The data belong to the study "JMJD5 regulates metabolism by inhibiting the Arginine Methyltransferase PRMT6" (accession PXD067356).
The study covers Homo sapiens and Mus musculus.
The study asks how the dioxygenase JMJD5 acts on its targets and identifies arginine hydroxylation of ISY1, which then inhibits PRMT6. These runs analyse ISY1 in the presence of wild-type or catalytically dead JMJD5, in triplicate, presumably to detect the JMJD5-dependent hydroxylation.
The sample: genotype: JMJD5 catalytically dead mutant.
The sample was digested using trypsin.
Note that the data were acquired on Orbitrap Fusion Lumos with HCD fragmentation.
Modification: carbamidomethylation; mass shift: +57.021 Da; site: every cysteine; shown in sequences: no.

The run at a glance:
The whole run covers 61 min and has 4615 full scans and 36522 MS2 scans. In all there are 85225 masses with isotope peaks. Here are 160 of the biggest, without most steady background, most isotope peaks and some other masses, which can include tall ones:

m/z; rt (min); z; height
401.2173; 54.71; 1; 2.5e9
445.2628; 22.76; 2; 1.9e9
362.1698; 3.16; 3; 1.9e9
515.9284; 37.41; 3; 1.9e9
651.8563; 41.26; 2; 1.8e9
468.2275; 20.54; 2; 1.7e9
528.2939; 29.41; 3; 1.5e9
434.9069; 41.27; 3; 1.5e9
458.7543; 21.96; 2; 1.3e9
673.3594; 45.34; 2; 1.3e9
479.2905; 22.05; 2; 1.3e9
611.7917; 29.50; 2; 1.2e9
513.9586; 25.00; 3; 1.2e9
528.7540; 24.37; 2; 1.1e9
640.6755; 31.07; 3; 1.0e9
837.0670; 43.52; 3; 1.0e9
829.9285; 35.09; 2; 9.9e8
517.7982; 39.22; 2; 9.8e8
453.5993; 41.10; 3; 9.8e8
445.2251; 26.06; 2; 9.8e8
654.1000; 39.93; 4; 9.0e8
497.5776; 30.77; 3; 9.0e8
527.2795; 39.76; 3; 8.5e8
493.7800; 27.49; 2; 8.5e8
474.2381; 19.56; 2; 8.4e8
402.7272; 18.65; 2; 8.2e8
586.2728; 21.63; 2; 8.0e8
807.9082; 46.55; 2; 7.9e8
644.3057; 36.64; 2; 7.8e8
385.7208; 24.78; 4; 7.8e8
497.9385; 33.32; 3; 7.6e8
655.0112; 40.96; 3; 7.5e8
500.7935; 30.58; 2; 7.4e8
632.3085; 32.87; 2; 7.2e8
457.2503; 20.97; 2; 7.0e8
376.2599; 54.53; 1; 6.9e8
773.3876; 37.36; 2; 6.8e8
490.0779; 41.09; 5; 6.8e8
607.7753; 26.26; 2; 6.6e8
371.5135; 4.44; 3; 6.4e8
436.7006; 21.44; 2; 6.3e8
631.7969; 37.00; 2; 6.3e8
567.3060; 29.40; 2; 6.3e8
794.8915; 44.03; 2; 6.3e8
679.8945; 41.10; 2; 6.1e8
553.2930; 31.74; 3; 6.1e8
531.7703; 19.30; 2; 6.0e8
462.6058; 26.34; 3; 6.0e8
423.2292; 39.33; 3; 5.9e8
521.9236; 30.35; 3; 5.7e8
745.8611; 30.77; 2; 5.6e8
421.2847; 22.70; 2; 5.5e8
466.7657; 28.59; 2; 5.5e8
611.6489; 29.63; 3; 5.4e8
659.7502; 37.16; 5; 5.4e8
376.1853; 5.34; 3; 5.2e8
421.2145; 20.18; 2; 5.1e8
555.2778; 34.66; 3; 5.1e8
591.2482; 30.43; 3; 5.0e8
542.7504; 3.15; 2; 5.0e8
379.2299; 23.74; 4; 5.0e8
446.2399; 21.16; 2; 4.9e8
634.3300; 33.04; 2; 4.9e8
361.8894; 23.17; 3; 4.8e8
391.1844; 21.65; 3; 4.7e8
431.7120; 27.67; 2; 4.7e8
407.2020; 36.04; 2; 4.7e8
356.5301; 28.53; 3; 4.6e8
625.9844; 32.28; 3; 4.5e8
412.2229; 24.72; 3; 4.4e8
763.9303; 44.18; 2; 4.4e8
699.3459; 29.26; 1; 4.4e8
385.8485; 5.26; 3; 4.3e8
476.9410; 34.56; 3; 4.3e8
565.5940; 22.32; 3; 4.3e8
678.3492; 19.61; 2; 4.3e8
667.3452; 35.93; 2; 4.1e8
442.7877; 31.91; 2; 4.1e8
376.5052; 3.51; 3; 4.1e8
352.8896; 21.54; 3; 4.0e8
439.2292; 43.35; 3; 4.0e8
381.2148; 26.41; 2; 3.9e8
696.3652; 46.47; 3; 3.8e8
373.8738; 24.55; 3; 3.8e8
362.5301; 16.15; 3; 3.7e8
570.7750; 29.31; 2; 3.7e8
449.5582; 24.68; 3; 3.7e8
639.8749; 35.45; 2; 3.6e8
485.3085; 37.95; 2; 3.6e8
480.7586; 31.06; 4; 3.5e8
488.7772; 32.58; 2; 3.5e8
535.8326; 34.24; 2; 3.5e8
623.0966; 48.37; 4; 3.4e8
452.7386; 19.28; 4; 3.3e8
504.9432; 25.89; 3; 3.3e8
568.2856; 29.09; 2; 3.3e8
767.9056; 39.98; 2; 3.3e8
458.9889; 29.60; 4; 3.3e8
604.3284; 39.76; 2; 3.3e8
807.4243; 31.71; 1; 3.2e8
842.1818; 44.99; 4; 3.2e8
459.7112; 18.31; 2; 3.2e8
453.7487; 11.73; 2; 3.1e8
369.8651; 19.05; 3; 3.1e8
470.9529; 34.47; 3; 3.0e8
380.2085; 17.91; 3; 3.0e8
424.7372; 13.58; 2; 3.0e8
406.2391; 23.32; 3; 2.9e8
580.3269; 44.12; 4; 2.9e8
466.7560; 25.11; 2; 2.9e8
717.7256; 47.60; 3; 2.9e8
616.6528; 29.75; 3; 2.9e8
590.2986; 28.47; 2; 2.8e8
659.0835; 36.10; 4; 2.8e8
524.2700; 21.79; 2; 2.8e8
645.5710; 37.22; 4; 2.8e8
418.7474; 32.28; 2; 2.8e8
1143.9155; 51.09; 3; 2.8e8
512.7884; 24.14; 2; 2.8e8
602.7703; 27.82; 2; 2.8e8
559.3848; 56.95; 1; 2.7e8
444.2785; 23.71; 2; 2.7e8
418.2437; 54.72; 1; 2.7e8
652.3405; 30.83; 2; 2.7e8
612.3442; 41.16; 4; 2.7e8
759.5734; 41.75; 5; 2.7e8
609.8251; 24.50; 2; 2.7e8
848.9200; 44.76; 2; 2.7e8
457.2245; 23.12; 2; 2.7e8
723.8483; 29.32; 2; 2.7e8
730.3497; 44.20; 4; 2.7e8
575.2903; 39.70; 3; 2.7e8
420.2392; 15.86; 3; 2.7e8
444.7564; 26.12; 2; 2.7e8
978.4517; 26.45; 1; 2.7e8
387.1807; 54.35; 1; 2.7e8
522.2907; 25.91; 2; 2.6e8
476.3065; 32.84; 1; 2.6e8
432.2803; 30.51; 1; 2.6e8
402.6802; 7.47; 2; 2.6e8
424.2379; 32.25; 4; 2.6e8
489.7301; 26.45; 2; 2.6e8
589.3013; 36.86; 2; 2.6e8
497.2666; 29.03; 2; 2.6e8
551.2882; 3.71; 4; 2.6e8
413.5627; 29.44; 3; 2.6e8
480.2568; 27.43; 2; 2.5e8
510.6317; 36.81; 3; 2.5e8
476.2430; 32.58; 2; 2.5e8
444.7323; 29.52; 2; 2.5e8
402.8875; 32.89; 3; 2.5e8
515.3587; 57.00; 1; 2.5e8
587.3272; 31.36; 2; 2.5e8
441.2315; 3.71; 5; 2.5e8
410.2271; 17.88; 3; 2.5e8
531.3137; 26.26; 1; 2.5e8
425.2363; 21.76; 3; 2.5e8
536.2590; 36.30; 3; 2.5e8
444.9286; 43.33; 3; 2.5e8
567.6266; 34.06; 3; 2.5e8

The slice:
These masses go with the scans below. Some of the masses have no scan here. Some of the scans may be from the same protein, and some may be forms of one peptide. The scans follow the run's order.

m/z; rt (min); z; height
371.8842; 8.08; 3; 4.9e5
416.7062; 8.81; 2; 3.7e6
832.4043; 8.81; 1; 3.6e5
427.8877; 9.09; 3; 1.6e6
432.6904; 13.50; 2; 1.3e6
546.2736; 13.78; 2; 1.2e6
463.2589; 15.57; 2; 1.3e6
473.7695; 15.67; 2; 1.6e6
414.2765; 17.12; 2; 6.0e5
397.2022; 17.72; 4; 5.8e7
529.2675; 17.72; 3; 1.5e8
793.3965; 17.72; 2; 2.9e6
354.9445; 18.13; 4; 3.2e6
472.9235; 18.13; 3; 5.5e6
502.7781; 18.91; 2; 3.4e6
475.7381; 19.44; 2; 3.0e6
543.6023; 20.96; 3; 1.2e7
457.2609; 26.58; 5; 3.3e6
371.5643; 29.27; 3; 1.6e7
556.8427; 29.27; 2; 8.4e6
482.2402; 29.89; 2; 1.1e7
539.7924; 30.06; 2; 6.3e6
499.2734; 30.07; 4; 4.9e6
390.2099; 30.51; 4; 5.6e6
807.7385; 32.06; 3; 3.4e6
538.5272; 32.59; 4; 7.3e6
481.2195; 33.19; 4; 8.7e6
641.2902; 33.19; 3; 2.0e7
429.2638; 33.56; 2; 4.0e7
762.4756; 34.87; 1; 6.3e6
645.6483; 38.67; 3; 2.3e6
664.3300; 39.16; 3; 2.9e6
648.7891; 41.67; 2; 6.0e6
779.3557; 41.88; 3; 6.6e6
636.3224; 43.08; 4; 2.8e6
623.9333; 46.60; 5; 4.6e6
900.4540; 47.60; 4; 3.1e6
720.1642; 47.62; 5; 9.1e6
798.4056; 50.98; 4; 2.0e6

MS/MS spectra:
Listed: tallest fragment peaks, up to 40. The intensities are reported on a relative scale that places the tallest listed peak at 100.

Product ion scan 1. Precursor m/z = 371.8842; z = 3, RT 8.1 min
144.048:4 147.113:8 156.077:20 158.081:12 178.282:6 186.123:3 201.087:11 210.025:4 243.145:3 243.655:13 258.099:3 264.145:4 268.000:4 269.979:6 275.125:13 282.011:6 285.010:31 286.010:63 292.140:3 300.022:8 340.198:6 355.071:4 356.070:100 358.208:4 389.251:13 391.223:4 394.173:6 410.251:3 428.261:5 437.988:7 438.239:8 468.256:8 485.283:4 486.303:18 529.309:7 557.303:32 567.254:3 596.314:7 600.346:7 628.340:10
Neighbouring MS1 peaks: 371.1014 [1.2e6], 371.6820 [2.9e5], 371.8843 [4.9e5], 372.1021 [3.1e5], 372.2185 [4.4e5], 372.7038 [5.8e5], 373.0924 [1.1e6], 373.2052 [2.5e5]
Putative IDs:
- ARLSEAPGGKK (prob. 99%)
From: Genetic suppressor element 1 (GSE1, Q14687)
Interpreted peaks: 147.113 -> y1, 389.251 -> y4, 486.303 -> y5, 243.655 -> y5^2+, 428.261 -> b4, 557.303 -> b5, 628.340 -> b6, 410.251 -> b4-H2O, 529.309 -> a5, 600.346 -> a6, 243.145 -> internal GGK, 340.198 -> internal PGGK

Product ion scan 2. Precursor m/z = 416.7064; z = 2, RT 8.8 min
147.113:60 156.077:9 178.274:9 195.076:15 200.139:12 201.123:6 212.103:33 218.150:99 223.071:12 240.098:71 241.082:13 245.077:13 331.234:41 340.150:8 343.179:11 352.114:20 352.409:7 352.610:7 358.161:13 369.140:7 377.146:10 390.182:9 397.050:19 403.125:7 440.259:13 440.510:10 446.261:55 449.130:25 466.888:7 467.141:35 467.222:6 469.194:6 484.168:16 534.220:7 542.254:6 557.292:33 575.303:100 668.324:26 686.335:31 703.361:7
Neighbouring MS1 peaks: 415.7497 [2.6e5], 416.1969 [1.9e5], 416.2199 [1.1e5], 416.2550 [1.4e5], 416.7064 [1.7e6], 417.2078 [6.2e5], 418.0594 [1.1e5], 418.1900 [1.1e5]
Putative IDs:
- EQEDLAK (prob. 99%)
From: ADP-ribosylation factor GTPase-activating protein 3 (ARFGAP3, Q9NP61) (or a close relative)
Interpreted peaks: 147.113 -> y1, 218.150 -> y2, 331.234 -> y3, 446.261 -> y4, 575.303 -> y5, 703.361 -> y6, 200.139 -> y2-H2O, 201.123 -> y2-NH3, 557.292 -> y5-H2O, 686.335 -> y6-NH3, 343.179 -> y6-H2O^2+, 240.098 -> b2-H2O, 241.082 -> b2-NH3, 369.140 -> b3-H2O, 484.168 -> b4-H2O, 245.077 -> internal ED, 340.150 -> internal EDL-H2O, 358.161 -> internal EDL

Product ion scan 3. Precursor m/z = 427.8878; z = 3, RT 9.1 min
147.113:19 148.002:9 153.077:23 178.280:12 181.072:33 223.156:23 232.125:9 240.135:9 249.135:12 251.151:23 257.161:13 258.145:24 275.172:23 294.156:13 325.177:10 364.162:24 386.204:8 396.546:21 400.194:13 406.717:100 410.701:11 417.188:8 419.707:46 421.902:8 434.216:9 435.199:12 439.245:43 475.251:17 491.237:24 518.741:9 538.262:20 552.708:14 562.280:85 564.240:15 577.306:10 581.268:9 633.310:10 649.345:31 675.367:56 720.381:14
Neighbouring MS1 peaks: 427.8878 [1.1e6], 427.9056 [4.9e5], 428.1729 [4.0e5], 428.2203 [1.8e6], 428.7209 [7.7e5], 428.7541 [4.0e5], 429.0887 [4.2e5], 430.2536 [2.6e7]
Putative IDs:
- NRGYAASCRVK (prob. 98%)
From: Transcription factor MafF (MAFF, Q9ULX9) (or a close relative)
Interpreted peaks: 147.113 -> y1, 649.345 -> y5, 325.177 -> y5^2+, 720.381 -> y6, 491.237 -> b4, 562.280 -> b5, 633.310 -> b6, 518.741 -> b9^2+

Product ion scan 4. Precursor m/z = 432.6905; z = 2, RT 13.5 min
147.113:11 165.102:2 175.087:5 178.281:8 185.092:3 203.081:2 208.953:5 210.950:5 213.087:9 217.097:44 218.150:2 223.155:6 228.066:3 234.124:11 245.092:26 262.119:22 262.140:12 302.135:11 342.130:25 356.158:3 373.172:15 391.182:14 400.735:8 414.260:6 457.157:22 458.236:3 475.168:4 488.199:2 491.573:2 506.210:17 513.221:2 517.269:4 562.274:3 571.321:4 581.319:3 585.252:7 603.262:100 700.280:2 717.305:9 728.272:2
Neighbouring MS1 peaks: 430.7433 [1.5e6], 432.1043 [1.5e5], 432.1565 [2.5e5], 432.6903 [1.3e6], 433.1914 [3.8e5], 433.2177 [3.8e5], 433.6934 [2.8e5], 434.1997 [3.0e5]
Putative IDs:
- FNPDEDK (prob. 99%)
From: Pre-mRNA-processing factor 17 (CDC40, O60508)
Interpreted peaks: 147.113 -> y1, 262.140 -> y2, 391.182 -> y3, 506.210 -> y4, 603.262 -> y5, 302.135 -> y5^2+, 717.305 -> y6, 262.119 -> b2, 373.172 -> y3-H2O, 488.199 -> y4-H2O, 585.252 -> y5-H2O, 700.280 -> y6-NH3, 245.092 -> b2-NH3, 234.124 -> a2, 185.092 -> internal PD-CO, 213.087 -> internal PD, 342.130 -> internal PDE, 457.157 -> internal PDED

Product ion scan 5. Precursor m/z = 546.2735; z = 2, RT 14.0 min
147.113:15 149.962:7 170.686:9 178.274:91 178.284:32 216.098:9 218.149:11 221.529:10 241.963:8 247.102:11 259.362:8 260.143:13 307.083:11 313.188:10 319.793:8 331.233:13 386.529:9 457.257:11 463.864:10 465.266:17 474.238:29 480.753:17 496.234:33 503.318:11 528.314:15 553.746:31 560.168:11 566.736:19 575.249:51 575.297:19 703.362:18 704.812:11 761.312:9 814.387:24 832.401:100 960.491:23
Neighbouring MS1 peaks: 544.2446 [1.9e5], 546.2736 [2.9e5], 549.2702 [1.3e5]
Relative to scan 2, this peptide measures about 259.13 Da heavier. Shared peaks include that scan's y1, y2, y3, y5 and y6.
Putative IDs:
- MKEQEDLAK (prob. 99%)
From: ADP-ribosylation factor GTPase-activating protein 3 (ARFGAP3, Q9NP61)
Interpreted peaks: 147.113 -> y1, 218.149 -> y2, 331.233 -> y3, 575.297 -> y5, 703.362 -> y6, 832.401 -> y7, 960.491 -> y8, 480.753 -> y8^2+, 260.143 -> b2, 761.312 -> b6, 814.387 -> y7-H2O

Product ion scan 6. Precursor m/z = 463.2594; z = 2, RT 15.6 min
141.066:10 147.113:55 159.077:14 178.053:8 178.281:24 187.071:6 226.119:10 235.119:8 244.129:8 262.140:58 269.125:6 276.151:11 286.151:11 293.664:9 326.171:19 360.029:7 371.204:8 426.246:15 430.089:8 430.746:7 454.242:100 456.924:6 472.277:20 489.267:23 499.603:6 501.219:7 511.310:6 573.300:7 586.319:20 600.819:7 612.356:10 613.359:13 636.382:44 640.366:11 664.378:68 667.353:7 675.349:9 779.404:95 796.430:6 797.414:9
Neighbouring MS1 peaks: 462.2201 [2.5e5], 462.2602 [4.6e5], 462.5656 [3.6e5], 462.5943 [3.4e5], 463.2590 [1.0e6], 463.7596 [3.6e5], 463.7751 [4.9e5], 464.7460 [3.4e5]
Putative IDs:
- REPAPLDK (prob. 99%)
From: Genetic suppressor element 1 (GSE1, Q14687)
Interpreted peaks: 147.113 -> y1, 262.140 -> y2, 472.277 -> y4, 640.366 -> y6, 286.151 -> b2, 454.242 -> b4, 276.151 -> b5^2+, 664.378 -> b6, 779.404 -> b7, 244.129 -> y2-H2O, 269.125 -> b2-NH3, 426.246 -> a4, 636.382 -> a6, 326.171 -> internal PLD

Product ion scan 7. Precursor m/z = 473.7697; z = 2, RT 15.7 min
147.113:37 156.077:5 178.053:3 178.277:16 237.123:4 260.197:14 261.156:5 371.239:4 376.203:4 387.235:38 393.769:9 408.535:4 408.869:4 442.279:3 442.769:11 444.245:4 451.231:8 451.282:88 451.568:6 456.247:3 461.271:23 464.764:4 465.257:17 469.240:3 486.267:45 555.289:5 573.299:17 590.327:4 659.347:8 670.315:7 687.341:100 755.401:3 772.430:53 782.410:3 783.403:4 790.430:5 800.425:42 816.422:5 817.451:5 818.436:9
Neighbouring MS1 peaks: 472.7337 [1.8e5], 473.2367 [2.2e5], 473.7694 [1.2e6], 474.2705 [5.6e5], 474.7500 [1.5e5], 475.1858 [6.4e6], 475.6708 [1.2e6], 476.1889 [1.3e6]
Putative IDs:
- RLTDSNLK (prob. 95%)
From: PHD finger protein 3 (PHF3, Q92576)
Interpreted peaks: 147.113 -> y1, 260.197 -> y2, 461.271 -> y4, 790.430 -> y7, 371.239 -> b3, 486.267 -> b4, 573.299 -> b5, 687.341 -> b6, 800.425 -> b7, 444.245 -> y4-NH3, 469.240 -> b4-NH3, 555.289 -> b5-H2O, 670.315 -> b6-NH3, 782.410 -> b7-H2O, 783.403 -> b7-NH3, 659.347 -> a6, 772.430 -> a7, 464.764 -> p-H2O^2+, 465.257 -> p-NH3^2+

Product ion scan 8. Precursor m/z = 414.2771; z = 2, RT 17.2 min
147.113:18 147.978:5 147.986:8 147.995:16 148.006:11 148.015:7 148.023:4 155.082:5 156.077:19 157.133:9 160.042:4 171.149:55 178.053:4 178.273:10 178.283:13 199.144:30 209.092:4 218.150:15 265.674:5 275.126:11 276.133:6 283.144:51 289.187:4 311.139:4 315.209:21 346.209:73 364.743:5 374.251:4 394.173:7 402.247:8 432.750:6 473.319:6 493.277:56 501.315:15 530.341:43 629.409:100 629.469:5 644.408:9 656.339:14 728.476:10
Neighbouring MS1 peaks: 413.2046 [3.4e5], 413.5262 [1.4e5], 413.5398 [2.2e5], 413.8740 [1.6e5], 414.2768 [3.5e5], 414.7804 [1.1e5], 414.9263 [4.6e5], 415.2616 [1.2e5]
Putative IDs:
- VVVGVARK (prob. 99%)
From: PHD finger protein 3 (PHF3, Q92576)
Interpreted peaks: 147.113 -> y1, 374.251 -> y3, 473.319 -> y4, 530.341 -> y5, 265.674 -> y5^2+, 629.409 -> y6, 315.209 -> y6^2+, 728.476 -> y7, 364.743 -> y7^2+, 199.144 -> b2, 171.149 -> a2

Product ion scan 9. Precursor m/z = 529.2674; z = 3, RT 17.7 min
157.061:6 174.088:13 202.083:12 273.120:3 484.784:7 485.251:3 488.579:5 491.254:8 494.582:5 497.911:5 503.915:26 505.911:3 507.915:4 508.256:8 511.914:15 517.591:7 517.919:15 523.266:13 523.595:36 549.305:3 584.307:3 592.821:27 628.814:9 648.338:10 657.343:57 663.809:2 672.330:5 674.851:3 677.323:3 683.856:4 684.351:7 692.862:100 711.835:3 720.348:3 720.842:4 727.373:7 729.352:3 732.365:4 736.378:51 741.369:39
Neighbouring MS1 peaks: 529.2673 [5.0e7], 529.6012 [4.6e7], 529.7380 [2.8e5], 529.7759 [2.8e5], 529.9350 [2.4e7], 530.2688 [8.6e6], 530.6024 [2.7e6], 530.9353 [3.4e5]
Putative IDs:
- NSAESEGMRRAHIK (prob. 99%)
From: Xaa-Pro aminopeptidase 1 (XPNPEP1, Q9NQW7)
Interpreted peaks: 484.784 -> y8^2+, 549.305 -> y9^2+, 592.821 -> y10^2+, 657.343 -> y11^2+, 692.862 -> y12^2+, 736.378 -> y13^2+, 491.254 -> y13^3+, 202.083 -> b2, 273.120 -> b3, 663.809 -> b12^2+, 720.348 -> b13^2+, 584.307 -> y10-NH3^2+, 648.338 -> y11-H2O^2+, 683.856 -> y12-H2O^2+, 684.351 -> y12-NH3^2+, 727.373 -> y13-H2O^2+, 711.835 -> b13-NH3^2+, 174.088 -> a2, 523.266 -> p-H2O^3+, 523.595 -> p-NH3^3+

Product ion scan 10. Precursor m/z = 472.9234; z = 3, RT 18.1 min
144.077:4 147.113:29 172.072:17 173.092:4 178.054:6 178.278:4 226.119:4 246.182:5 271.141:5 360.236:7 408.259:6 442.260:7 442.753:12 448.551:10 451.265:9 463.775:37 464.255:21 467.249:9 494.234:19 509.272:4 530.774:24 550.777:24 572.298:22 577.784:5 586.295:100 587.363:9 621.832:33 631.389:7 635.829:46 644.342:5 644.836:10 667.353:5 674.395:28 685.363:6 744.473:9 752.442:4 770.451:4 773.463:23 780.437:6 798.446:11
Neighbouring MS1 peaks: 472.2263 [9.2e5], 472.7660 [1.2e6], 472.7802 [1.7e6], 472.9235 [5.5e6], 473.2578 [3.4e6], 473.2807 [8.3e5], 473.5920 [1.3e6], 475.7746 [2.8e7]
Putative IDs:
- NGSRDRATELAVK (prob. 90%)
From: NF-kappa-B-repressing factor (NKRF, O15226)
Interpreted peaks: 147.113 -> y1, 246.182 -> y2, 172.072 -> b2, 494.234 -> b9^2+, 550.777 -> b10^2+, 586.295 -> b11^2+, 635.829 -> b12^2+, 577.784 -> b11-NH3^2+, 144.077 -> a2, 467.249 -> p-NH3^3+, 173.092 -> internal AT

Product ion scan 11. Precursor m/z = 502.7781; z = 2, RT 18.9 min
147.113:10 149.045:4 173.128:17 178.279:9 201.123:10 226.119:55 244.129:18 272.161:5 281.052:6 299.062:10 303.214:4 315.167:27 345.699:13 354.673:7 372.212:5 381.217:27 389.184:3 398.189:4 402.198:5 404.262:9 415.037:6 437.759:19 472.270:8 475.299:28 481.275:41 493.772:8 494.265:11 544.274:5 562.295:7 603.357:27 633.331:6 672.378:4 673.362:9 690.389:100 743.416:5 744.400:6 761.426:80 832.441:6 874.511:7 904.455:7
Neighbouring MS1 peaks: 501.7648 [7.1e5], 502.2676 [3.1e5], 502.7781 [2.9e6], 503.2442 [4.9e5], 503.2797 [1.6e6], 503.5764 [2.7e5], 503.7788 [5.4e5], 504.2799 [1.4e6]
Putative IDs:
- (carb)-SLASQATRK (prob. 90%)
From: ADP-ribosylation factor GTPase-activating protein 3 (ARFGAP3, Q9NP61)
Interpreted peaks: 147.113 -> y1, 303.214 -> y2, 404.262 -> y3, 475.299 -> y4, 603.357 -> y5, 690.389 -> y6, 345.699 -> y6^2+, 761.426 -> y7, 381.217 -> y7^2+, 874.511 -> y8, 437.759 -> y8^2+, 244.129 -> b2, 315.167 -> b3, 402.198 -> b4, 672.378 -> y6-H2O, 673.362 -> y6-NH3, 743.416 -> y7-H2O, 744.400 -> y7-NH3, 372.212 -> y7-H2O^2+, 226.119 -> b2-H2O, 493.772 -> p-H2O^2+, 494.265 -> p-NH3^2+, 272.161 -> internal LAS

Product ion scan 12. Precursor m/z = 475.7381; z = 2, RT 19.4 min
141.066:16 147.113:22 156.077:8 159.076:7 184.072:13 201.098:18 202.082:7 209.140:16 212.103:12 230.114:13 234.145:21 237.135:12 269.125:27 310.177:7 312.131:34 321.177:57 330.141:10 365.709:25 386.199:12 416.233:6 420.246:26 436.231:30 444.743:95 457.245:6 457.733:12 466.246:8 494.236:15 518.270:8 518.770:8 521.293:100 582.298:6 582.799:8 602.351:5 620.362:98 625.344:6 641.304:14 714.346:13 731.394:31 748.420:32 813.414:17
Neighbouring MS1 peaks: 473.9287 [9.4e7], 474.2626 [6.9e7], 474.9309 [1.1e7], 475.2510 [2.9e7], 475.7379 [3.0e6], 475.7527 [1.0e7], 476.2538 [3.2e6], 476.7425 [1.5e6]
Putative IDs:
- HVQEFYK (prob. 90%)
From: Zinc finger MYM-type protein 1 (ZMYM1, Q5SVZ6)
Interpreted peaks: 147.113 -> y1, 310.177 -> y2, 457.245 -> y3, 714.346 -> y5, 813.414 -> y6, 237.135 -> b2, 494.236 -> b4, 641.304 -> b5, 209.140 -> a2

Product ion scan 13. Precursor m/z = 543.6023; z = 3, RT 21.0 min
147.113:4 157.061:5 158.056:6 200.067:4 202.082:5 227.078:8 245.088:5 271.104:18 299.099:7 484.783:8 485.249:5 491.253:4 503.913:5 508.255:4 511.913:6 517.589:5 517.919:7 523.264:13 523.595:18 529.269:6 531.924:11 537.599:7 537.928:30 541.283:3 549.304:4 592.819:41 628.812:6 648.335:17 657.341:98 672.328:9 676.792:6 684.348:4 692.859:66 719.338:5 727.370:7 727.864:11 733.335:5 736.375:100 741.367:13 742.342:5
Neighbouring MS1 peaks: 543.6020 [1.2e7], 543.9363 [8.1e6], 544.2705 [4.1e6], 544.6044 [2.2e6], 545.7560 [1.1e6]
Relative to scan 9, this peptide measures about 43.00 Da heavier. Shared peaks include that scan's y8^2+, y9^2+, y10^2+, y11^2+, y12^2+, y13^2+ and y13^3+. Shifted by that mass: that scan's b2 to 245.088.
Putative IDs:
- (carb)-NSAESEGMRRAHIK (prob. 85%)
- anything else (prob. 15%)
From: Xaa-Pro aminopeptidase 1 (XPNPEP1, Q9NQW7)
Interpreted peaks: 147.113 -> y1, 484.783 -> y8^2+, 549.304 -> y9^2+, 592.819 -> y10^2+, 657.341 -> y11^2+, 692.859 -> y12^2+, 736.375 -> y13^2+, 491.253 -> y13^3+, 158.056 -> b1, 245.088 -> b2, 648.335 -> y11-H2O^2+, 684.348 -> y12-NH3^2+, 727.370 -> y13-H2O^2+, 727.864 -> y13-NH3^2+, 227.078 -> b2-H2O, 299.099 -> b3-NH3, 676.792 -> b12-NH3^2+, 733.335 -> b13-NH3^2+, 537.599 -> p-H2O^3+, 537.928 -> p-NH3^3+

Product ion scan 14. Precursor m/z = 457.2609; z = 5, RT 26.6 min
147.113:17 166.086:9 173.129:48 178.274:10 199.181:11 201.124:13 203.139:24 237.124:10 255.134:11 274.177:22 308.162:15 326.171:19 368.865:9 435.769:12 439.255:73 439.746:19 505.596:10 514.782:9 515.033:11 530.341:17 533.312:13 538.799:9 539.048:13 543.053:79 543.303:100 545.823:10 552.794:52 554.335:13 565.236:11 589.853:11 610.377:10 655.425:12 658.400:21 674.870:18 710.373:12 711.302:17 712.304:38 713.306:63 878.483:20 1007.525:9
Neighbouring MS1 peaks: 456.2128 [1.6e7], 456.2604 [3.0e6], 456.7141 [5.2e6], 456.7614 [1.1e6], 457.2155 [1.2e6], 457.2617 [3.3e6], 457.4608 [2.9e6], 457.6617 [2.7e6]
Putative IDs:
- ILRLSGKPQNAPEGYQNRLK (prob. 90%)
From: Cell division cycle protein 20 homolog (CDC20, Q12834)
Interpreted peaks: 147.113 -> y1, 530.341 -> y4, 658.400 -> y5, 878.483 -> y7, 439.746 -> y7^2+, 1007.525 -> y8, 552.794 -> y9^2+, 368.865 -> y9^3+, 505.596 -> y13^3+, 554.335 -> b10^2+, 589.853 -> b11^2+, 545.823 -> b10-NH3^2+, 199.181 -> a2

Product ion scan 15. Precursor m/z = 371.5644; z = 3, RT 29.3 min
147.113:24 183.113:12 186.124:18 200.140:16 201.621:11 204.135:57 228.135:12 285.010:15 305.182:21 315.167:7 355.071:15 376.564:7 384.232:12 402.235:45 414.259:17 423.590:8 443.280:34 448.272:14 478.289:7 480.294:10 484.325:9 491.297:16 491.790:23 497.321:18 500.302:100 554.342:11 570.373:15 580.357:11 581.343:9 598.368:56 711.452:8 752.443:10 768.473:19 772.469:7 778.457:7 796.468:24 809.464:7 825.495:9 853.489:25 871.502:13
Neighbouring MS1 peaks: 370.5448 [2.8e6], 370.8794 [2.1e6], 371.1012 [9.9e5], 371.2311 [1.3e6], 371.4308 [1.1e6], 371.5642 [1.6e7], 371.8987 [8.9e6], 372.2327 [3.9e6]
Putative IDs:
- INIRLTPTGK (prob. 95%)
From: Acetyl-CoA carboxylase 1 (ACACA, Q13085)
Interpreted peaks: 147.113 -> y1, 204.135 -> y2, 305.182 -> y3, 402.235 -> y4, 201.621 -> y4^2+, 772.469 -> y7, 443.280 -> y8^2+, 500.302 -> y9^2+, 228.135 -> b2, 497.321 -> b4, 711.452 -> b6, 186.124 -> y2-H2O, 491.297 -> y9-H2O^2+, 491.790 -> y9-NH3^2+, 480.294 -> b4-NH3, 200.140 -> a2, 484.325 -> internal IRLT

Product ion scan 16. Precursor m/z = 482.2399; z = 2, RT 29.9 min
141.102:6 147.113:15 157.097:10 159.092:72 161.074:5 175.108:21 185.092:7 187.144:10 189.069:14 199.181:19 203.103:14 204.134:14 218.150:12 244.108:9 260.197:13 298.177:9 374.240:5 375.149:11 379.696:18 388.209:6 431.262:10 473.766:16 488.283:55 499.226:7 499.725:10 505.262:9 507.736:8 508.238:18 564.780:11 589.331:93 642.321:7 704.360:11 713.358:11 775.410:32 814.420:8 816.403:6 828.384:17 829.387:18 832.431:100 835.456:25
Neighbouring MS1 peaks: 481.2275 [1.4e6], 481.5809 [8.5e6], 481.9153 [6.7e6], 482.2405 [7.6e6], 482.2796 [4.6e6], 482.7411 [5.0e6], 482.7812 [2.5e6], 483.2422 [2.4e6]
Putative IDs:
- MGWTGGGLGK (prob. 99%)
From: NF-kappa-B-repressing factor (NKRF, O15226)
Interpreted peaks: 147.113 -> y1, 204.134 -> y2, 374.240 -> y4, 431.262 -> y5, 488.283 -> y6, 589.331 -> y7, 775.410 -> y8, 388.209 -> y8^2+, 832.431 -> y9, 189.069 -> b2, 375.149 -> b3, 379.696 -> y8-NH3^2+, 814.420 -> y9-H2O, 161.074 -> a2, 244.108 -> internal GW, 159.092 -> imm(W)
Probable co-eluting peptide: TTIIWDAHTGEAK (3+), giving 203.103 -> b2, 218.150 -> y2, 505.262 -> y5, 642.321 -> y6, 713.358 -> y7, 828.384 -> y8

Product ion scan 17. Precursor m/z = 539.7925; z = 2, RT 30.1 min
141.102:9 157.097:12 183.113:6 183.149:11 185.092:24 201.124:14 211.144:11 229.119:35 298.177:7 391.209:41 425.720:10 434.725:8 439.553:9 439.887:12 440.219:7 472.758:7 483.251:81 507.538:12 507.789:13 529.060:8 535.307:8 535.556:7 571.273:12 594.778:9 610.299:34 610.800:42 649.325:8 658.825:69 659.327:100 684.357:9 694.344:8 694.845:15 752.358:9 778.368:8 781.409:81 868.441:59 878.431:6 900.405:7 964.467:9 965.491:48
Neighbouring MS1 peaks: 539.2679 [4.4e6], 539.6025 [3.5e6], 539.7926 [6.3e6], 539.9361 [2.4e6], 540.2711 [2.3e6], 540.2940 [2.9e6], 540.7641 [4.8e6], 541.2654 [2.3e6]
Putative IDs: unidentified

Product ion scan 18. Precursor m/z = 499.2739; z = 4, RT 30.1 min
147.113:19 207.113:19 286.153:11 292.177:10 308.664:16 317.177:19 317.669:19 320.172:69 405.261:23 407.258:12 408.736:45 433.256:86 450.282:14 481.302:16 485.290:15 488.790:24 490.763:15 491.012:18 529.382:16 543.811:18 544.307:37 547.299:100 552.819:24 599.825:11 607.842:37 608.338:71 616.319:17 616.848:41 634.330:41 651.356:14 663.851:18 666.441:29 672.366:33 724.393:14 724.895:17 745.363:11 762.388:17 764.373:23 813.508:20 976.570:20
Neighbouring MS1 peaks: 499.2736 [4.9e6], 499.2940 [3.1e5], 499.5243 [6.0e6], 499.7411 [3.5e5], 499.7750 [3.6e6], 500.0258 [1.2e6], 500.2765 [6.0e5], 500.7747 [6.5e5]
Putative IDs:
- RYLNSQQQYFHRLLK (prob. 99%)
From: Nuclear factor related to kappa-B-binding protein (NFRKB, Q6P4R8)
Interpreted peaks: 147.113 -> y1, 529.382 -> y4, 666.441 -> y5, 813.508 -> y6, 407.258 -> y6^2+, 976.570 -> y7, 488.790 -> y7^2+, 552.819 -> y8^2+, 616.848 -> y9^2+, 724.393 -> y11^2+, 320.172 -> b2, 433.256 -> b3, 547.299 -> b4, 634.330 -> b5, 317.669 -> b5^2+, 762.388 -> b6, 544.307 -> y8-NH3^2+, 608.338 -> y9-NH3^2+, 672.366 -> y10-NH3^2+, 616.319 -> b5-H2O, 308.664 -> b5-H2O^2+, 745.363 -> b6-NH3, 292.177 -> a2, 405.261 -> a3, 724.895 -> y11^2+ 13C

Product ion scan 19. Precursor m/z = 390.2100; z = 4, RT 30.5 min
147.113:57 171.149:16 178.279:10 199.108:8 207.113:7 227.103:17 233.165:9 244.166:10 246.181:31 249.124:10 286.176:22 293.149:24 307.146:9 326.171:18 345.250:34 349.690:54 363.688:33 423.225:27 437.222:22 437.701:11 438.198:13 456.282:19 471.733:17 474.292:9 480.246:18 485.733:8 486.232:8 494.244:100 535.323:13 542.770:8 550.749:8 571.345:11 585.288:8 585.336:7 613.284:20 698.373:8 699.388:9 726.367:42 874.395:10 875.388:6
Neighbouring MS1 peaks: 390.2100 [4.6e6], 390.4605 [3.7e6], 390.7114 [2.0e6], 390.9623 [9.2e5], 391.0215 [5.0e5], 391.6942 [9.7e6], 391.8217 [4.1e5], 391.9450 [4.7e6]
Putative IDs:
- LFRDGHFNPEVVK (prob. 99%)
From: Nuclear factor related to kappa-B-binding protein (NFRKB, Q6P4R8)
Interpreted peaks: 147.113 -> y1, 246.181 -> y2, 345.250 -> y3, 474.292 -> y4, 571.345 -> y5, 286.176 -> y5^2+, 726.367 -> b6, 363.688 -> b6^2+, 437.222 -> b7^2+, 494.244 -> b8^2+, 542.770 -> b9^2+, 456.282 -> y4-H2O, 485.733 -> b8-NH3^2+, 233.165 -> a2, 698.373 -> a6, 199.108 -> internal PE-CO, 227.103 -> internal PE, 326.171 -> internal PEV, 486.232 -> b8-NH3^2+ 13C

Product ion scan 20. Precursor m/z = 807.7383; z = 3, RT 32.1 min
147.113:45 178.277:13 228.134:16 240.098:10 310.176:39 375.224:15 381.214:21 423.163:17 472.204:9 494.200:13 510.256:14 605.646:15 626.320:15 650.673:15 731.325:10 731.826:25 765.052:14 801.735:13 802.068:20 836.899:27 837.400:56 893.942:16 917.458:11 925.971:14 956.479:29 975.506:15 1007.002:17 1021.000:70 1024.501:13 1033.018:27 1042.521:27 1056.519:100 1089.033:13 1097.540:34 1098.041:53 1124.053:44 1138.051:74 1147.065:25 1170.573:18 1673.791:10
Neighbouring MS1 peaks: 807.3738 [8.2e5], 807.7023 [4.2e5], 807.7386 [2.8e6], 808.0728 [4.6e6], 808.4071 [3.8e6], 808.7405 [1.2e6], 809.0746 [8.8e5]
Putative IDs:
- GAVEDVISRNEIQGRSAEEAYK (prob. 90%)
From: NF-kappa-B-repressing factor (NKRF, O15226)
Interpreted peaks: 147.113 -> y1, 310.176 -> y2, 381.214 -> y3, 510.256 -> y4, 626.320 -> y11^2+, 925.971 -> y16^2+, 975.506 -> y17^2+, 1033.018 -> y18^2+, 1097.540 -> y19^2+, 1147.065 -> y20^2+, 765.052 -> y20^3+, 228.134 -> b3, 472.204 -> b5, 1170.573 -> b11, 956.479 -> b18^2+, 1021.000 -> b19^2+, 1056.519 -> b20^2+, 1138.051 -> b21^2+, 917.458 -> y16-NH3^2+, 1089.033 -> y19-NH3^2+, 1024.501 -> b10-NH3, 801.735 -> p-H2O^3+, 802.068 -> p-NH3^3+, 1098.041 -> y19^2+ 13C

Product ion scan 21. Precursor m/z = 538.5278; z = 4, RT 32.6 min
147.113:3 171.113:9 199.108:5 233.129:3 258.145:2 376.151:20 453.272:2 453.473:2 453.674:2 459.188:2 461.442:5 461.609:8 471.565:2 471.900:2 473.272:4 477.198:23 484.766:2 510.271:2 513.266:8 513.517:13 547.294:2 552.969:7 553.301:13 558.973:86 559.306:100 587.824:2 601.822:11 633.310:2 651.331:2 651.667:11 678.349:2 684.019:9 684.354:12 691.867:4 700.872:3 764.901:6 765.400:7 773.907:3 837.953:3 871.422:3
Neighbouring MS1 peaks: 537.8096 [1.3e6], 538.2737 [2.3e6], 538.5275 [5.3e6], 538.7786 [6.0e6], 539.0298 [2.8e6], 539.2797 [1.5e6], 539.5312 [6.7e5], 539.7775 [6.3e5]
Putative IDs:
- TPYDPRWMLAGRPHPTQK (prob. 90%)
From: Acetyl-CoA carboxylase 1 (ACACA, Q13085)
Interpreted peaks: 147.113 -> y1, 473.272 -> y4, 837.953 -> y14^2+, 558.973 -> y14^3+, 651.667 -> y16^3+, 684.019 -> y17^3+, 513.266 -> y17^4+, 199.108 -> b2, 477.198 -> b4, 258.145 -> y2-NH3, 459.188 -> b4-H2O, 171.113 -> a2, 376.151 -> internal PYD, 513.517 -> y17^4+ 13C, 559.306 -> y14^3+ 13C, 684.354 -> y17^3+ 13C

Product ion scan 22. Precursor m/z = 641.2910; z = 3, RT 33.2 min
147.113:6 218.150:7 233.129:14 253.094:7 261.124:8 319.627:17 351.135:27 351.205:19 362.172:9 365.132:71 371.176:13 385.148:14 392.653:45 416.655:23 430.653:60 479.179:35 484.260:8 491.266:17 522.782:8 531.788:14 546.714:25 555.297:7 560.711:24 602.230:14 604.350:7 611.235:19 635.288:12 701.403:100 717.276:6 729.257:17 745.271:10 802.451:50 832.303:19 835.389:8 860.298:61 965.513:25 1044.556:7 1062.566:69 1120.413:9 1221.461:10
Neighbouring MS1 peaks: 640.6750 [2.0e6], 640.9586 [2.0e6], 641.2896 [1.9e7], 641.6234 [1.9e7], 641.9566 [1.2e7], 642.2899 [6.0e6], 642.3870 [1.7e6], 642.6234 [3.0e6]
Putative IDs:
- DHRCCMPYTPICIAK (prob. 99%)
From: Xaa-Pro aminopeptidase 1 (XPNPEP1, Q9NQW7)
Interpreted peaks: 147.113 -> y1, 218.150 -> y2, 491.266 -> y4, 604.350 -> y5, 701.403 -> y6, 351.205 -> y6^2+, 802.451 -> y7, 965.513 -> y8, 1062.566 -> y9, 531.788 -> y9^2+, 835.389 -> y13^2+, 253.094 -> b2, 729.257 -> b5, 365.132 -> b5^2+, 860.298 -> b6, 430.653 -> b6^2+, 479.179 -> b7^2+, 1120.413 -> b8, 560.711 -> b8^2+, 1221.461 -> b9, 611.235 -> b9^2+, 1044.556 -> y9-H2O, 522.782 -> y9-H2O^2+, 602.230 -> b9-H2O^2+, 832.303 -> a6, 635.288 -> p-H2O^3+, 233.129 -> internal PY-CO, 261.124 -> internal PY, 362.172 -> internal PYT, 371.176 -> internal PIC, 484.260 -> internal PICI, 555.297 -> internal PICIA

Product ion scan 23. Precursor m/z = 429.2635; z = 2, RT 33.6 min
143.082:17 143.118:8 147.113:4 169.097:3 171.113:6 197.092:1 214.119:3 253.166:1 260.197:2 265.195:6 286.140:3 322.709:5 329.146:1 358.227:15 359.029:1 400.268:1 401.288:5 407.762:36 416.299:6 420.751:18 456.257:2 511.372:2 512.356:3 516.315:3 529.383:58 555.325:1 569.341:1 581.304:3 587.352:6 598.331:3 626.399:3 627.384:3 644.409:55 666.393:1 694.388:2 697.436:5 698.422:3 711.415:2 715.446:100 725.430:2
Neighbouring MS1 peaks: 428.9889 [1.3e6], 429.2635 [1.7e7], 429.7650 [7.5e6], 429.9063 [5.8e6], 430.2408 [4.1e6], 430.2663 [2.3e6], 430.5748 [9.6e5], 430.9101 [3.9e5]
Putative IDs:
- (carb)-VADLRLK (prob. 65%)
- anything else (prob. 35%)
From: Xaa-Pro aminopeptidase 1 (XPNPEP1, Q9NQW7), if the peptide is right
Interpreted peaks: 147.113 -> y1, 260.197 -> y2, 416.299 -> y3, 529.383 -> y4, 265.195 -> y4^2+, 644.409 -> y5, 322.709 -> y5^2+, 715.446 -> y6, 358.227 -> y6^2+, 143.082 -> b1, 214.119 -> b2, 329.146 -> b3, 598.331 -> b5, 711.415 -> b6, 511.372 -> y4-H2O, 512.356 -> y4-NH3, 626.399 -> y5-H2O, 627.384 -> y5-NH3, 697.436 -> y6-H2O, 698.422 -> y6-NH3, 581.304 -> b5-NH3, 694.388 -> b6-NH3, 420.751 -> p-NH3^2+, 456.257 -> internal ADLR

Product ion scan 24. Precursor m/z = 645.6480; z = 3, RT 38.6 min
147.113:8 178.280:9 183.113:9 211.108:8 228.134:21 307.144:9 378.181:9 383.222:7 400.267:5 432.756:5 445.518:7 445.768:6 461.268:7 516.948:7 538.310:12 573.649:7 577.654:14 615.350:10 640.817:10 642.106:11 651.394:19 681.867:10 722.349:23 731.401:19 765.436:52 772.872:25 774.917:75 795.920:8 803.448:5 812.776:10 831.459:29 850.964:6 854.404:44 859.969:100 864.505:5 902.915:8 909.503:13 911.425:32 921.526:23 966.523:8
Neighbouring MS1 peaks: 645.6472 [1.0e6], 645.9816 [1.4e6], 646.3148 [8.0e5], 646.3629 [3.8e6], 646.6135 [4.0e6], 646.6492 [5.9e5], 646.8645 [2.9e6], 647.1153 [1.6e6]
Putative IDs:
- INYTYMLTRCIQACK (prob. 99%)
From: NF-kappa-B-repressing factor (NKRF, O15226)
Interpreted peaks: 147.113 -> y1, 307.144 -> y2, 378.181 -> y3, 640.817 -> y10^2+, 722.349 -> y11^2+, 772.872 -> y12^2+, 854.404 -> y13^2+, 911.425 -> y14^2+, 228.134 -> b2, 902.915 -> y14-NH3^2+, 211.108 -> b2-NH3

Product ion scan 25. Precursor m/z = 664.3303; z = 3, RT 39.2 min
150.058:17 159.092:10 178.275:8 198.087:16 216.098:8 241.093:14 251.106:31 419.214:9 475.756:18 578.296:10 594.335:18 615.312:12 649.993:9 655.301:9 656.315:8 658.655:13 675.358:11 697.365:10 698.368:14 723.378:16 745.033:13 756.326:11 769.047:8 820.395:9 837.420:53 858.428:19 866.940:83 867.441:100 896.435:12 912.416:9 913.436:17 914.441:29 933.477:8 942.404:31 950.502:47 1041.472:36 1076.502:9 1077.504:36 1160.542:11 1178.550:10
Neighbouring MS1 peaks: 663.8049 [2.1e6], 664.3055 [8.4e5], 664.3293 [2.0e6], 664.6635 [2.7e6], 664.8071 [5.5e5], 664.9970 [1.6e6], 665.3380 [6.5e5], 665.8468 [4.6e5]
Putative IDs:
- (carb)-SQPERDWVLNEFRSGK (prob. 40%)
- anything else (prob. 60%)
From: Probable ATP-dependent RNA helicase DDX17 (DDX17, Q92841), if the peptide is right
Interpreted peaks: 594.335 -> y5, 723.378 -> y6, 837.420 -> y7, 419.214 -> y7^2+, 950.502 -> y8, 475.756 -> y8^2+, 866.940 -> y14^2+, 578.296 -> y14^3+, 756.326 -> b6, 942.404 -> b7, 1041.472 -> b8, 820.395 -> y7-NH3, 933.477 -> y8-NH3, 858.428 -> y14-NH3^2+, 241.093 -> b2-H2O, 658.655 -> p-NH3^3+, 159.092 -> imm(W), 867.441 -> y14^2+ 13C

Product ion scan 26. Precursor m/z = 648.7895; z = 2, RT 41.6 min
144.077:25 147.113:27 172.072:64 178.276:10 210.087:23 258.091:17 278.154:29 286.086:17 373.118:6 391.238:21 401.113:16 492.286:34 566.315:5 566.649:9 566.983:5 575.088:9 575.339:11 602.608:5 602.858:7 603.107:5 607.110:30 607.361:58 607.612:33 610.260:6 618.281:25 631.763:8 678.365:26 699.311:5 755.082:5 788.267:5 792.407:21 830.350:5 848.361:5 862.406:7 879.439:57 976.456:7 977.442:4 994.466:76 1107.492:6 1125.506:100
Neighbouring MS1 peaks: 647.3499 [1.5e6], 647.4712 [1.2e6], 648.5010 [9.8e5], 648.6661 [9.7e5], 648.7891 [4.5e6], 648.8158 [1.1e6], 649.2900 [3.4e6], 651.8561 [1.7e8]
Putative IDs:
- (carb)-QMDSNWTLMK (prob. 60%)
- anything else (prob. 40%)
From: Xaa-Pro aminopeptidase 1 (XPNPEP1, Q9NQW7), if the peptide is right
Interpreted peaks: 147.113 -> y1, 278.154 -> y2, 391.238 -> y3, 492.286 -> y4, 678.365 -> y5, 792.407 -> y6, 879.439 -> y7, 994.466 -> y8, 1125.506 -> y9, 172.072 -> b1, 862.406 -> y7-NH3, 976.456 -> y8-H2O, 977.442 -> y8-NH3, 1107.492 -> y9-H2O, 286.086 -> b2-NH3, 401.113 -> b3-NH3, 788.267 -> b6-NH3, 144.077 -> a1

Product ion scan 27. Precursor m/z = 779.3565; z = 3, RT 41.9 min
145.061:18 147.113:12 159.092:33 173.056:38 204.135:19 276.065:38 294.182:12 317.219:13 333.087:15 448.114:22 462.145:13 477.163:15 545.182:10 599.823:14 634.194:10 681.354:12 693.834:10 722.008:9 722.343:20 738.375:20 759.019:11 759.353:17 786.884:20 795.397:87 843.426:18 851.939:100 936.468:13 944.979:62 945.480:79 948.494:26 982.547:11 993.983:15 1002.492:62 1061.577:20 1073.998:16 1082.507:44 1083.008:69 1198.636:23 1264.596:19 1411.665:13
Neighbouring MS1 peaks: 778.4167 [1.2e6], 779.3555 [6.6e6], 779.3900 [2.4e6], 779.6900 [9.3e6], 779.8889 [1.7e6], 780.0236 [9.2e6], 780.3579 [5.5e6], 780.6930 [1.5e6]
Putative IDs:
- (carb)-ECDWLNNYHLTCRDVIGK (prob. 90%)
From: Xaa-Pro aminopeptidase 1 (XPNPEP1, Q9NQW7)
Interpreted peaks: 147.113 -> y1, 204.135 -> y2, 317.219 -> y3, 948.494 -> y8, 1061.577 -> y9, 1198.636 -> y10, 599.823 -> y10^2+, 681.354 -> y11^2+, 738.375 -> y12^2+, 795.397 -> y13^2+, 851.939 -> y14^2+, 944.979 -> y15^2+, 1002.492 -> y16^2+, 1082.507 -> y17^2+, 722.008 -> y17^3+, 173.056 -> b1, 333.087 -> b2, 448.114 -> b3, 634.194 -> b4, 786.884 -> y13-NH3^2+, 843.426 -> y14-NH3^2+, 936.468 -> y15-NH3^2+, 993.983 -> y16-NH3^2+, 1073.998 -> y17-NH3^2+, 145.061 -> a1, 276.065 -> internal CD, 462.145 -> internal CDW, 159.092 -> imm(W), 722.343 -> y17^3+ 13C, 945.480 -> y15^2+ 13C, 1083.008 -> y17^2+ 13C

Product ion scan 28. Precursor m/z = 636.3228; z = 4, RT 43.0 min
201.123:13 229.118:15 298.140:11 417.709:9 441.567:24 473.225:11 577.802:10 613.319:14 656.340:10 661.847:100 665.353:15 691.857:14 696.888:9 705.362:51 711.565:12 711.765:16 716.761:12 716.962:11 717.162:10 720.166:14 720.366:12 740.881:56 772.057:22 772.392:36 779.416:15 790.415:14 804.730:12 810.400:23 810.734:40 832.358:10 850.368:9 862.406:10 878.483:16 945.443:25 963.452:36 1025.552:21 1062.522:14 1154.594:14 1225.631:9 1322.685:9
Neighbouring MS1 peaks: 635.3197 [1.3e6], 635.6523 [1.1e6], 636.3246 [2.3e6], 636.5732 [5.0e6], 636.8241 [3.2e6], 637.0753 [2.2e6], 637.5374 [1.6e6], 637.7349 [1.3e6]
Putative IDs:
- IDSQRDFTVASPAEFVTRFGGNK (prob. 99%)
From: Acetyl-CoA carboxylase 1 (ACACA, Q13085)
Interpreted peaks: 779.416 -> y7, 878.483 -> y8, 1025.552 -> y9, 1154.594 -> y10, 577.802 -> y10^2+, 1225.631 -> y11, 613.319 -> y11^2+, 1322.685 -> y12, 661.847 -> y12^2+, 441.567 -> y12^3+, 705.362 -> y13^2+, 740.881 -> y14^2+, 790.415 -> y15^2+, 772.057 -> y21^3+, 810.400 -> y22^3+, 229.118 -> b2, 862.406 -> b7, 963.452 -> b8, 1062.522 -> b9, 298.140 -> b3-H2O, 945.443 -> b8-H2O, 473.225 -> b8-H2O^2+, 201.123 -> a2, 772.392 -> y21^3+ 13C, 810.734 -> y22^3+ 13C

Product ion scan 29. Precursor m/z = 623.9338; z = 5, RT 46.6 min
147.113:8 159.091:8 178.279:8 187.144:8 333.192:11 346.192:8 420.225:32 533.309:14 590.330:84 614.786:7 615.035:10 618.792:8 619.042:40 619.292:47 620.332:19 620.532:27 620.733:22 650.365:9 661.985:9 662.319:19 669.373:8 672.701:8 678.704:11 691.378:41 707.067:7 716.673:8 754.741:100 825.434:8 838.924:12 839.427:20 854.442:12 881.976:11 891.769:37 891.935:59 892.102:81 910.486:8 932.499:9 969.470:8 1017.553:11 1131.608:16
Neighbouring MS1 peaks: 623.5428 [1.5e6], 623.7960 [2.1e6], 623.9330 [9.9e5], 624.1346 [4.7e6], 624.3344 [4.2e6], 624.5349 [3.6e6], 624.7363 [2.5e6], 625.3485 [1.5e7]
Putative IDs:
- IWTDRPERPCKPLLTLGLDYTGISWK (prob. 90%)
From: Xaa-Pro aminopeptidase 1 (XPNPEP1, Q9NQW7)
Interpreted peaks: 147.113 -> y1, 333.192 -> y2, 420.225 -> y3, 533.309 -> y4, 590.330 -> y5, 691.378 -> y6, 346.192 -> y6^2+, 854.442 -> y7, 969.470 -> y8, 825.434 -> b13^2+, 881.976 -> b14^2+, 932.499 -> b15^2+, 1017.553 -> b17^2+, 678.704 -> b17^3+, 1131.608 -> b19^2+, 754.741 -> b19^3+, 620.332 -> p-H2O^5+, 620.532 -> p-NH3^5+, 159.091 -> imm(W), 620.733 -> p-NH3^5+ 13C

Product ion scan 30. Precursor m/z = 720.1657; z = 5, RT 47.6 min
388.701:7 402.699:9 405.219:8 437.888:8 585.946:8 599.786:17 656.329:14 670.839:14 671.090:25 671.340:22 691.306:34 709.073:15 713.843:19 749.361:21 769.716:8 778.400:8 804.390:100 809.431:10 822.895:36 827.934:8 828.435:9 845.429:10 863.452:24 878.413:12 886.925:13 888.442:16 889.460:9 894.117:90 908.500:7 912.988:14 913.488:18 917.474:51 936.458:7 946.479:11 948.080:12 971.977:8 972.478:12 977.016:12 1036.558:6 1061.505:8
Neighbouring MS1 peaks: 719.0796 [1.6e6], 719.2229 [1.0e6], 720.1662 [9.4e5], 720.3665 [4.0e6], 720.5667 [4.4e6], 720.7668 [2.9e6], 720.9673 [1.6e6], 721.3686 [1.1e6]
Putative IDs:
- EREEFLIPIYHQVAVQFADLHDTPGRMQEK (prob. 99%)
From: Acetyl-CoA carboxylase 1 (ACACA, Q13085)
Interpreted peaks: 845.429 -> y7, 946.479 -> y8, 1061.505 -> y9, 599.786 -> y10^2+, 656.329 -> y11^2+, 437.888 -> y11^3+, 713.843 -> y12^2+, 749.361 -> y13^2+, 822.895 -> y14^2+, 886.925 -> y15^2+, 936.458 -> y16^2+, 971.977 -> y17^2+, 769.716 -> y20^3+, 894.117 -> y23^3+, 691.306 -> b5, 804.390 -> b6, 402.699 -> b6^2+, 917.474 -> b7, 778.400 -> b12^2+, 827.934 -> b13^2+, 863.452 -> b14^2+, 912.988 -> b15^2+, 977.016 -> b16^2+, 878.413 -> y15-NH3^2+, 828.435 -> b13^2+ 13C, 913.488 -> b15^2+ 13C, 972.478 -> y17^2+ 13C

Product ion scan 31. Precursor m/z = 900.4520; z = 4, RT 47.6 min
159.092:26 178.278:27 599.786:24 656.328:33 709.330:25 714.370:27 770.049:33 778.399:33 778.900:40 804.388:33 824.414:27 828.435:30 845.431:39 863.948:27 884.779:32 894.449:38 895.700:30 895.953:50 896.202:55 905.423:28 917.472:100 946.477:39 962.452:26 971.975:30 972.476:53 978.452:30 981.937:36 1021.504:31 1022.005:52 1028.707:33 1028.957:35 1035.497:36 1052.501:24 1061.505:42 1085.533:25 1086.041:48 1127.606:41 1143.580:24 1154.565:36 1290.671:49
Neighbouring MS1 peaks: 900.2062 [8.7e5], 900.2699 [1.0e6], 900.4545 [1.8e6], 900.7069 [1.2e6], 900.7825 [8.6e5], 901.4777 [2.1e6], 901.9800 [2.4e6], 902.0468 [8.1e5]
Putative IDs:
- EREEFLIPIYHQ(deam)VAVQFADLHDTPGRMQEK isolated at M+1 (prob. 75%)
- EREEFLIPIYHQVAVQ(deam)FADLHDTPGRMQEK isolated at M+1 (prob. 5%)
- EREEFLIPIYHQVAVQFADLHDTPGRMQEK isolated at M+2 (prob. 5%)
From: Acetyl-CoA carboxylase 1 (ACACA, Q13085)
Interpreted peaks (first sequence): 845.431 -> y7, 946.477 -> y8, 1061.505 -> y9, 599.786 -> y10^2+, 656.328 -> y11^2+, 971.975 -> y17^2+, 1021.504 -> y18^2+, 1086.041 -> y19^2+, 1154.565 -> y20^2+, 770.049 -> y20^3+, 894.449 -> y23^3+, 804.388 -> b6, 917.472 -> b7, 1127.606 -> b9, 1290.671 -> b10, 714.370 -> b11^2+, 778.900 -> b12^2+, 828.435 -> b13^2+, 863.948 -> b14^2+, 884.779 -> b22^3+, 895.700 -> p-H2O^4+, 895.953 -> p-NH3^4+, 896.202 -> p-NH3^4+ 13C, 972.476 -> y17^2+ 13C, 1022.005 -> y18^2+ 13C

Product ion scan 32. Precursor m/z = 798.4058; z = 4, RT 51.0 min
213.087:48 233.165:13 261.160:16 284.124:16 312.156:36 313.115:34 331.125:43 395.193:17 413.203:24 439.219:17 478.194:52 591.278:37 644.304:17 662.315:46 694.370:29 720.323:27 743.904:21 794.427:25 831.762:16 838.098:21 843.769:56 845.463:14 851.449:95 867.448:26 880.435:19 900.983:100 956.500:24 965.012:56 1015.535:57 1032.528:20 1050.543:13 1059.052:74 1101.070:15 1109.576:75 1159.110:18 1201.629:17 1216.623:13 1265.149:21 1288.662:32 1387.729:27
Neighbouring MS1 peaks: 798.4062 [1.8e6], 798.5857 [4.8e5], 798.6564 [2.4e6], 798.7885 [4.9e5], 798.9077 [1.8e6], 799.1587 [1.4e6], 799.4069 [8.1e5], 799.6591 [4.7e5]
Putative IDs:
- DSQFLAPDVTSTQVNTVVSGALDRLHYEK (prob. 99%)
From: Nuclear factor related to kappa-B-binding protein (NFRKB, Q6P4R8)
Interpreted peaks: 439.219 -> y3, 845.463 -> y6, 1201.629 -> y10, 1288.662 -> y11, 1387.729 -> y12, 694.370 -> y12^2+, 743.904 -> y13^2+, 794.427 -> y14^2+, 851.449 -> y15^2+, 900.983 -> y16^2+, 965.012 -> y17^2+, 1015.535 -> y18^2+, 1059.052 -> y19^2+, 1109.576 -> y20^2+, 1159.110 -> y21^2+, 1216.623 -> y22^2+, 1265.149 -> y23^2+, 843.769 -> y23^3+, 867.448 -> y24^3+, 331.125 -> b3, 478.194 -> b4, 591.278 -> b5, 662.315 -> b6, 956.500 -> y17-NH3^2+, 1050.543 -> y19-NH3^2+, 1101.070 -> y20-NH3^2+, 313.115 -> b3-H2O, 644.304 -> b6-H2O, 213.087 -> internal PD, 233.165 -> internal FL-CO, 261.160 -> internal FL, 284.124 -> internal APD, 312.156 -> internal PDV, 413.203 -> internal PDVT

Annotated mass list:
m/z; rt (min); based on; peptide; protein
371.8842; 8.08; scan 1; ARLSEAPGGKK; GSE1
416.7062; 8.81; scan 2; EQEDLAK; ARFGAP3 (or a close relative)
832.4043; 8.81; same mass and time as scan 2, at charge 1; EQEDLAK; ARFGAP3 (or a close relative)
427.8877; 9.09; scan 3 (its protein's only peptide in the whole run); NRGYAASCRVK; MAFF (or a close relative) (rests on one peptide)
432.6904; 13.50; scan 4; FNPDEDK; CDC40
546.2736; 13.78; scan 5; MKEQEDLAK; ARFGAP3
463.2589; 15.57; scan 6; REPAPLDK; GSE1
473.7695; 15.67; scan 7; RLTDSNLK; PHF3
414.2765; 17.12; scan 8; VVVGVARK; PHF3
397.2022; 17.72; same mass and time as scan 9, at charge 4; NSAESEGMRRAHIK; XPNPEP1
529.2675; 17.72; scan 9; NSAESEGMRRAHIK; XPNPEP1
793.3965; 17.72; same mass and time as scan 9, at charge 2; NSAESEGMRRAHIK; XPNPEP1
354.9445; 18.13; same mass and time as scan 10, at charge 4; NGSRDRATELAVK; NKRF
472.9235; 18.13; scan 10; NGSRDRATELAVK; NKRF
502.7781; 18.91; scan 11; (carb)-SLASQATRK; ARFGAP3
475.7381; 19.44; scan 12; HVQEFYK; ZMYM1
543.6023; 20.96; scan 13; (carb)-NSAESEGMRRAHIK; XPNPEP1
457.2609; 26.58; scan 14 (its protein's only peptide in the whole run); ILRLSGKPQNAPEGYQNRLK; CDC20 (rests on one peptide)
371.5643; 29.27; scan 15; INIRLTPTGK; ACACA
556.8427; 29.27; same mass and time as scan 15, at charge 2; INIRLTPTGK; ACACA
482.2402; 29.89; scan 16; MGWTGGGLGK; NKRF
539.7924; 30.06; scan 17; unknown; -
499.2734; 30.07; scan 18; RYLNSQQQYFHRLLK; NFRKB
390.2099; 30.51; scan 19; LFRDGHFNPEVVK; NFRKB
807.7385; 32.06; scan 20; GAVEDVISRNEIQGRSAEEAYK; NKRF
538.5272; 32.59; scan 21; TPYDPRWMLAGRPHPTQK; ACACA
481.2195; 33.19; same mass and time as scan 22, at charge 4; DHRCCMPYTPICIAK; XPNPEP1
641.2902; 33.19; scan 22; DHRCCMPYTPICIAK; XPNPEP1
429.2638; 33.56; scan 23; (carb)-VADLRLK (uncertain); XPNPEP1, if the peptide is right
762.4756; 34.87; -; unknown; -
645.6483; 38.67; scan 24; INYTYMLTRCIQACK; NKRF
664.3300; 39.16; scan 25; (carb)-SQPERDWVLNEFRSGK (only a guess); DDX17, if the peptide is right
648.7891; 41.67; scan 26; (carb)-QMDSNWTLMK (uncertain); XPNPEP1, if the peptide is right
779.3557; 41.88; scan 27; (carb)-ECDWLNNYHLTCRDVIGK; XPNPEP1
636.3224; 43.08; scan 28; IDSQRDFTVASPAEFVTRFGGNK; ACACA
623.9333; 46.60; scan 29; IWTDRPERPCKPLLTLGLDYTGISWK; XPNPEP1
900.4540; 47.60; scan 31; EREEFLIPIYHQ(deam)VAVQFADLHDTPGRMQEK isolated at M+1 (uncertain); ACACA
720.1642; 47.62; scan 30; EREEFLIPIYHQVAVQFADLHDTPGRMQEK; ACACA
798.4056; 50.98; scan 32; DSQFLAPDVTSTQVNTVVSGALDRLHYEK; NFRKB

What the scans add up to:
- Scans 1 and 6: 2 peptides of Genetic suppressor element 1 (GSE1, Q14687). These scans cover residues 641-648 and 974-984 of its 1217 residues.
- Scans 2, 5 and 11: 3 peptides of ADP-ribosylation factor GTPase-activating protein 3 (ARFGAP3, Q9NP61). These scans cover residues 119-127 and 255-263 of its 516 residues. 1 of the peptides could also come from a close relative.
- Scans 7 and 8: 2 peptides of PHD finger protein 3 (PHF3, Q92576). These scans cover residues 942-949 and 1139-1146 of its 2039 residues.
- Scans 9, 13, 22, 27 and 29: 4 peptides of Xaa-Pro aminopeptidase 1 (XPNPEP1, Q9NQW7). These scans cover residues 154-179, 305-319, 323-336 and 581-598 of its 623 residues. Scans 23 and 26 may belong here too.
- Scans 10, 16, 20 and 24: 4 peptides of NF-kappa-B-repressing factor (NKRF, O15226). These scans cover residues 197-211, 260-272, 525-546 and 562-571 of its 690 residues.
- Scans 15, 21, 28, 30 and 31: 4 peptides of Acetyl-CoA carboxylase 1 (ACACA, Q13085). These scans cover residues 94-116, 1515-1524, 1930-1947 and 2170-2199 of its 2346 residues.
- Scans 18, 19 and 32: 3 peptides of Nuclear factor related to kappa-B-binding protein (NFRKB, Q6P4R8). These scans cover residues 110-122, 134-148 and 606-634 of its 1299 residues.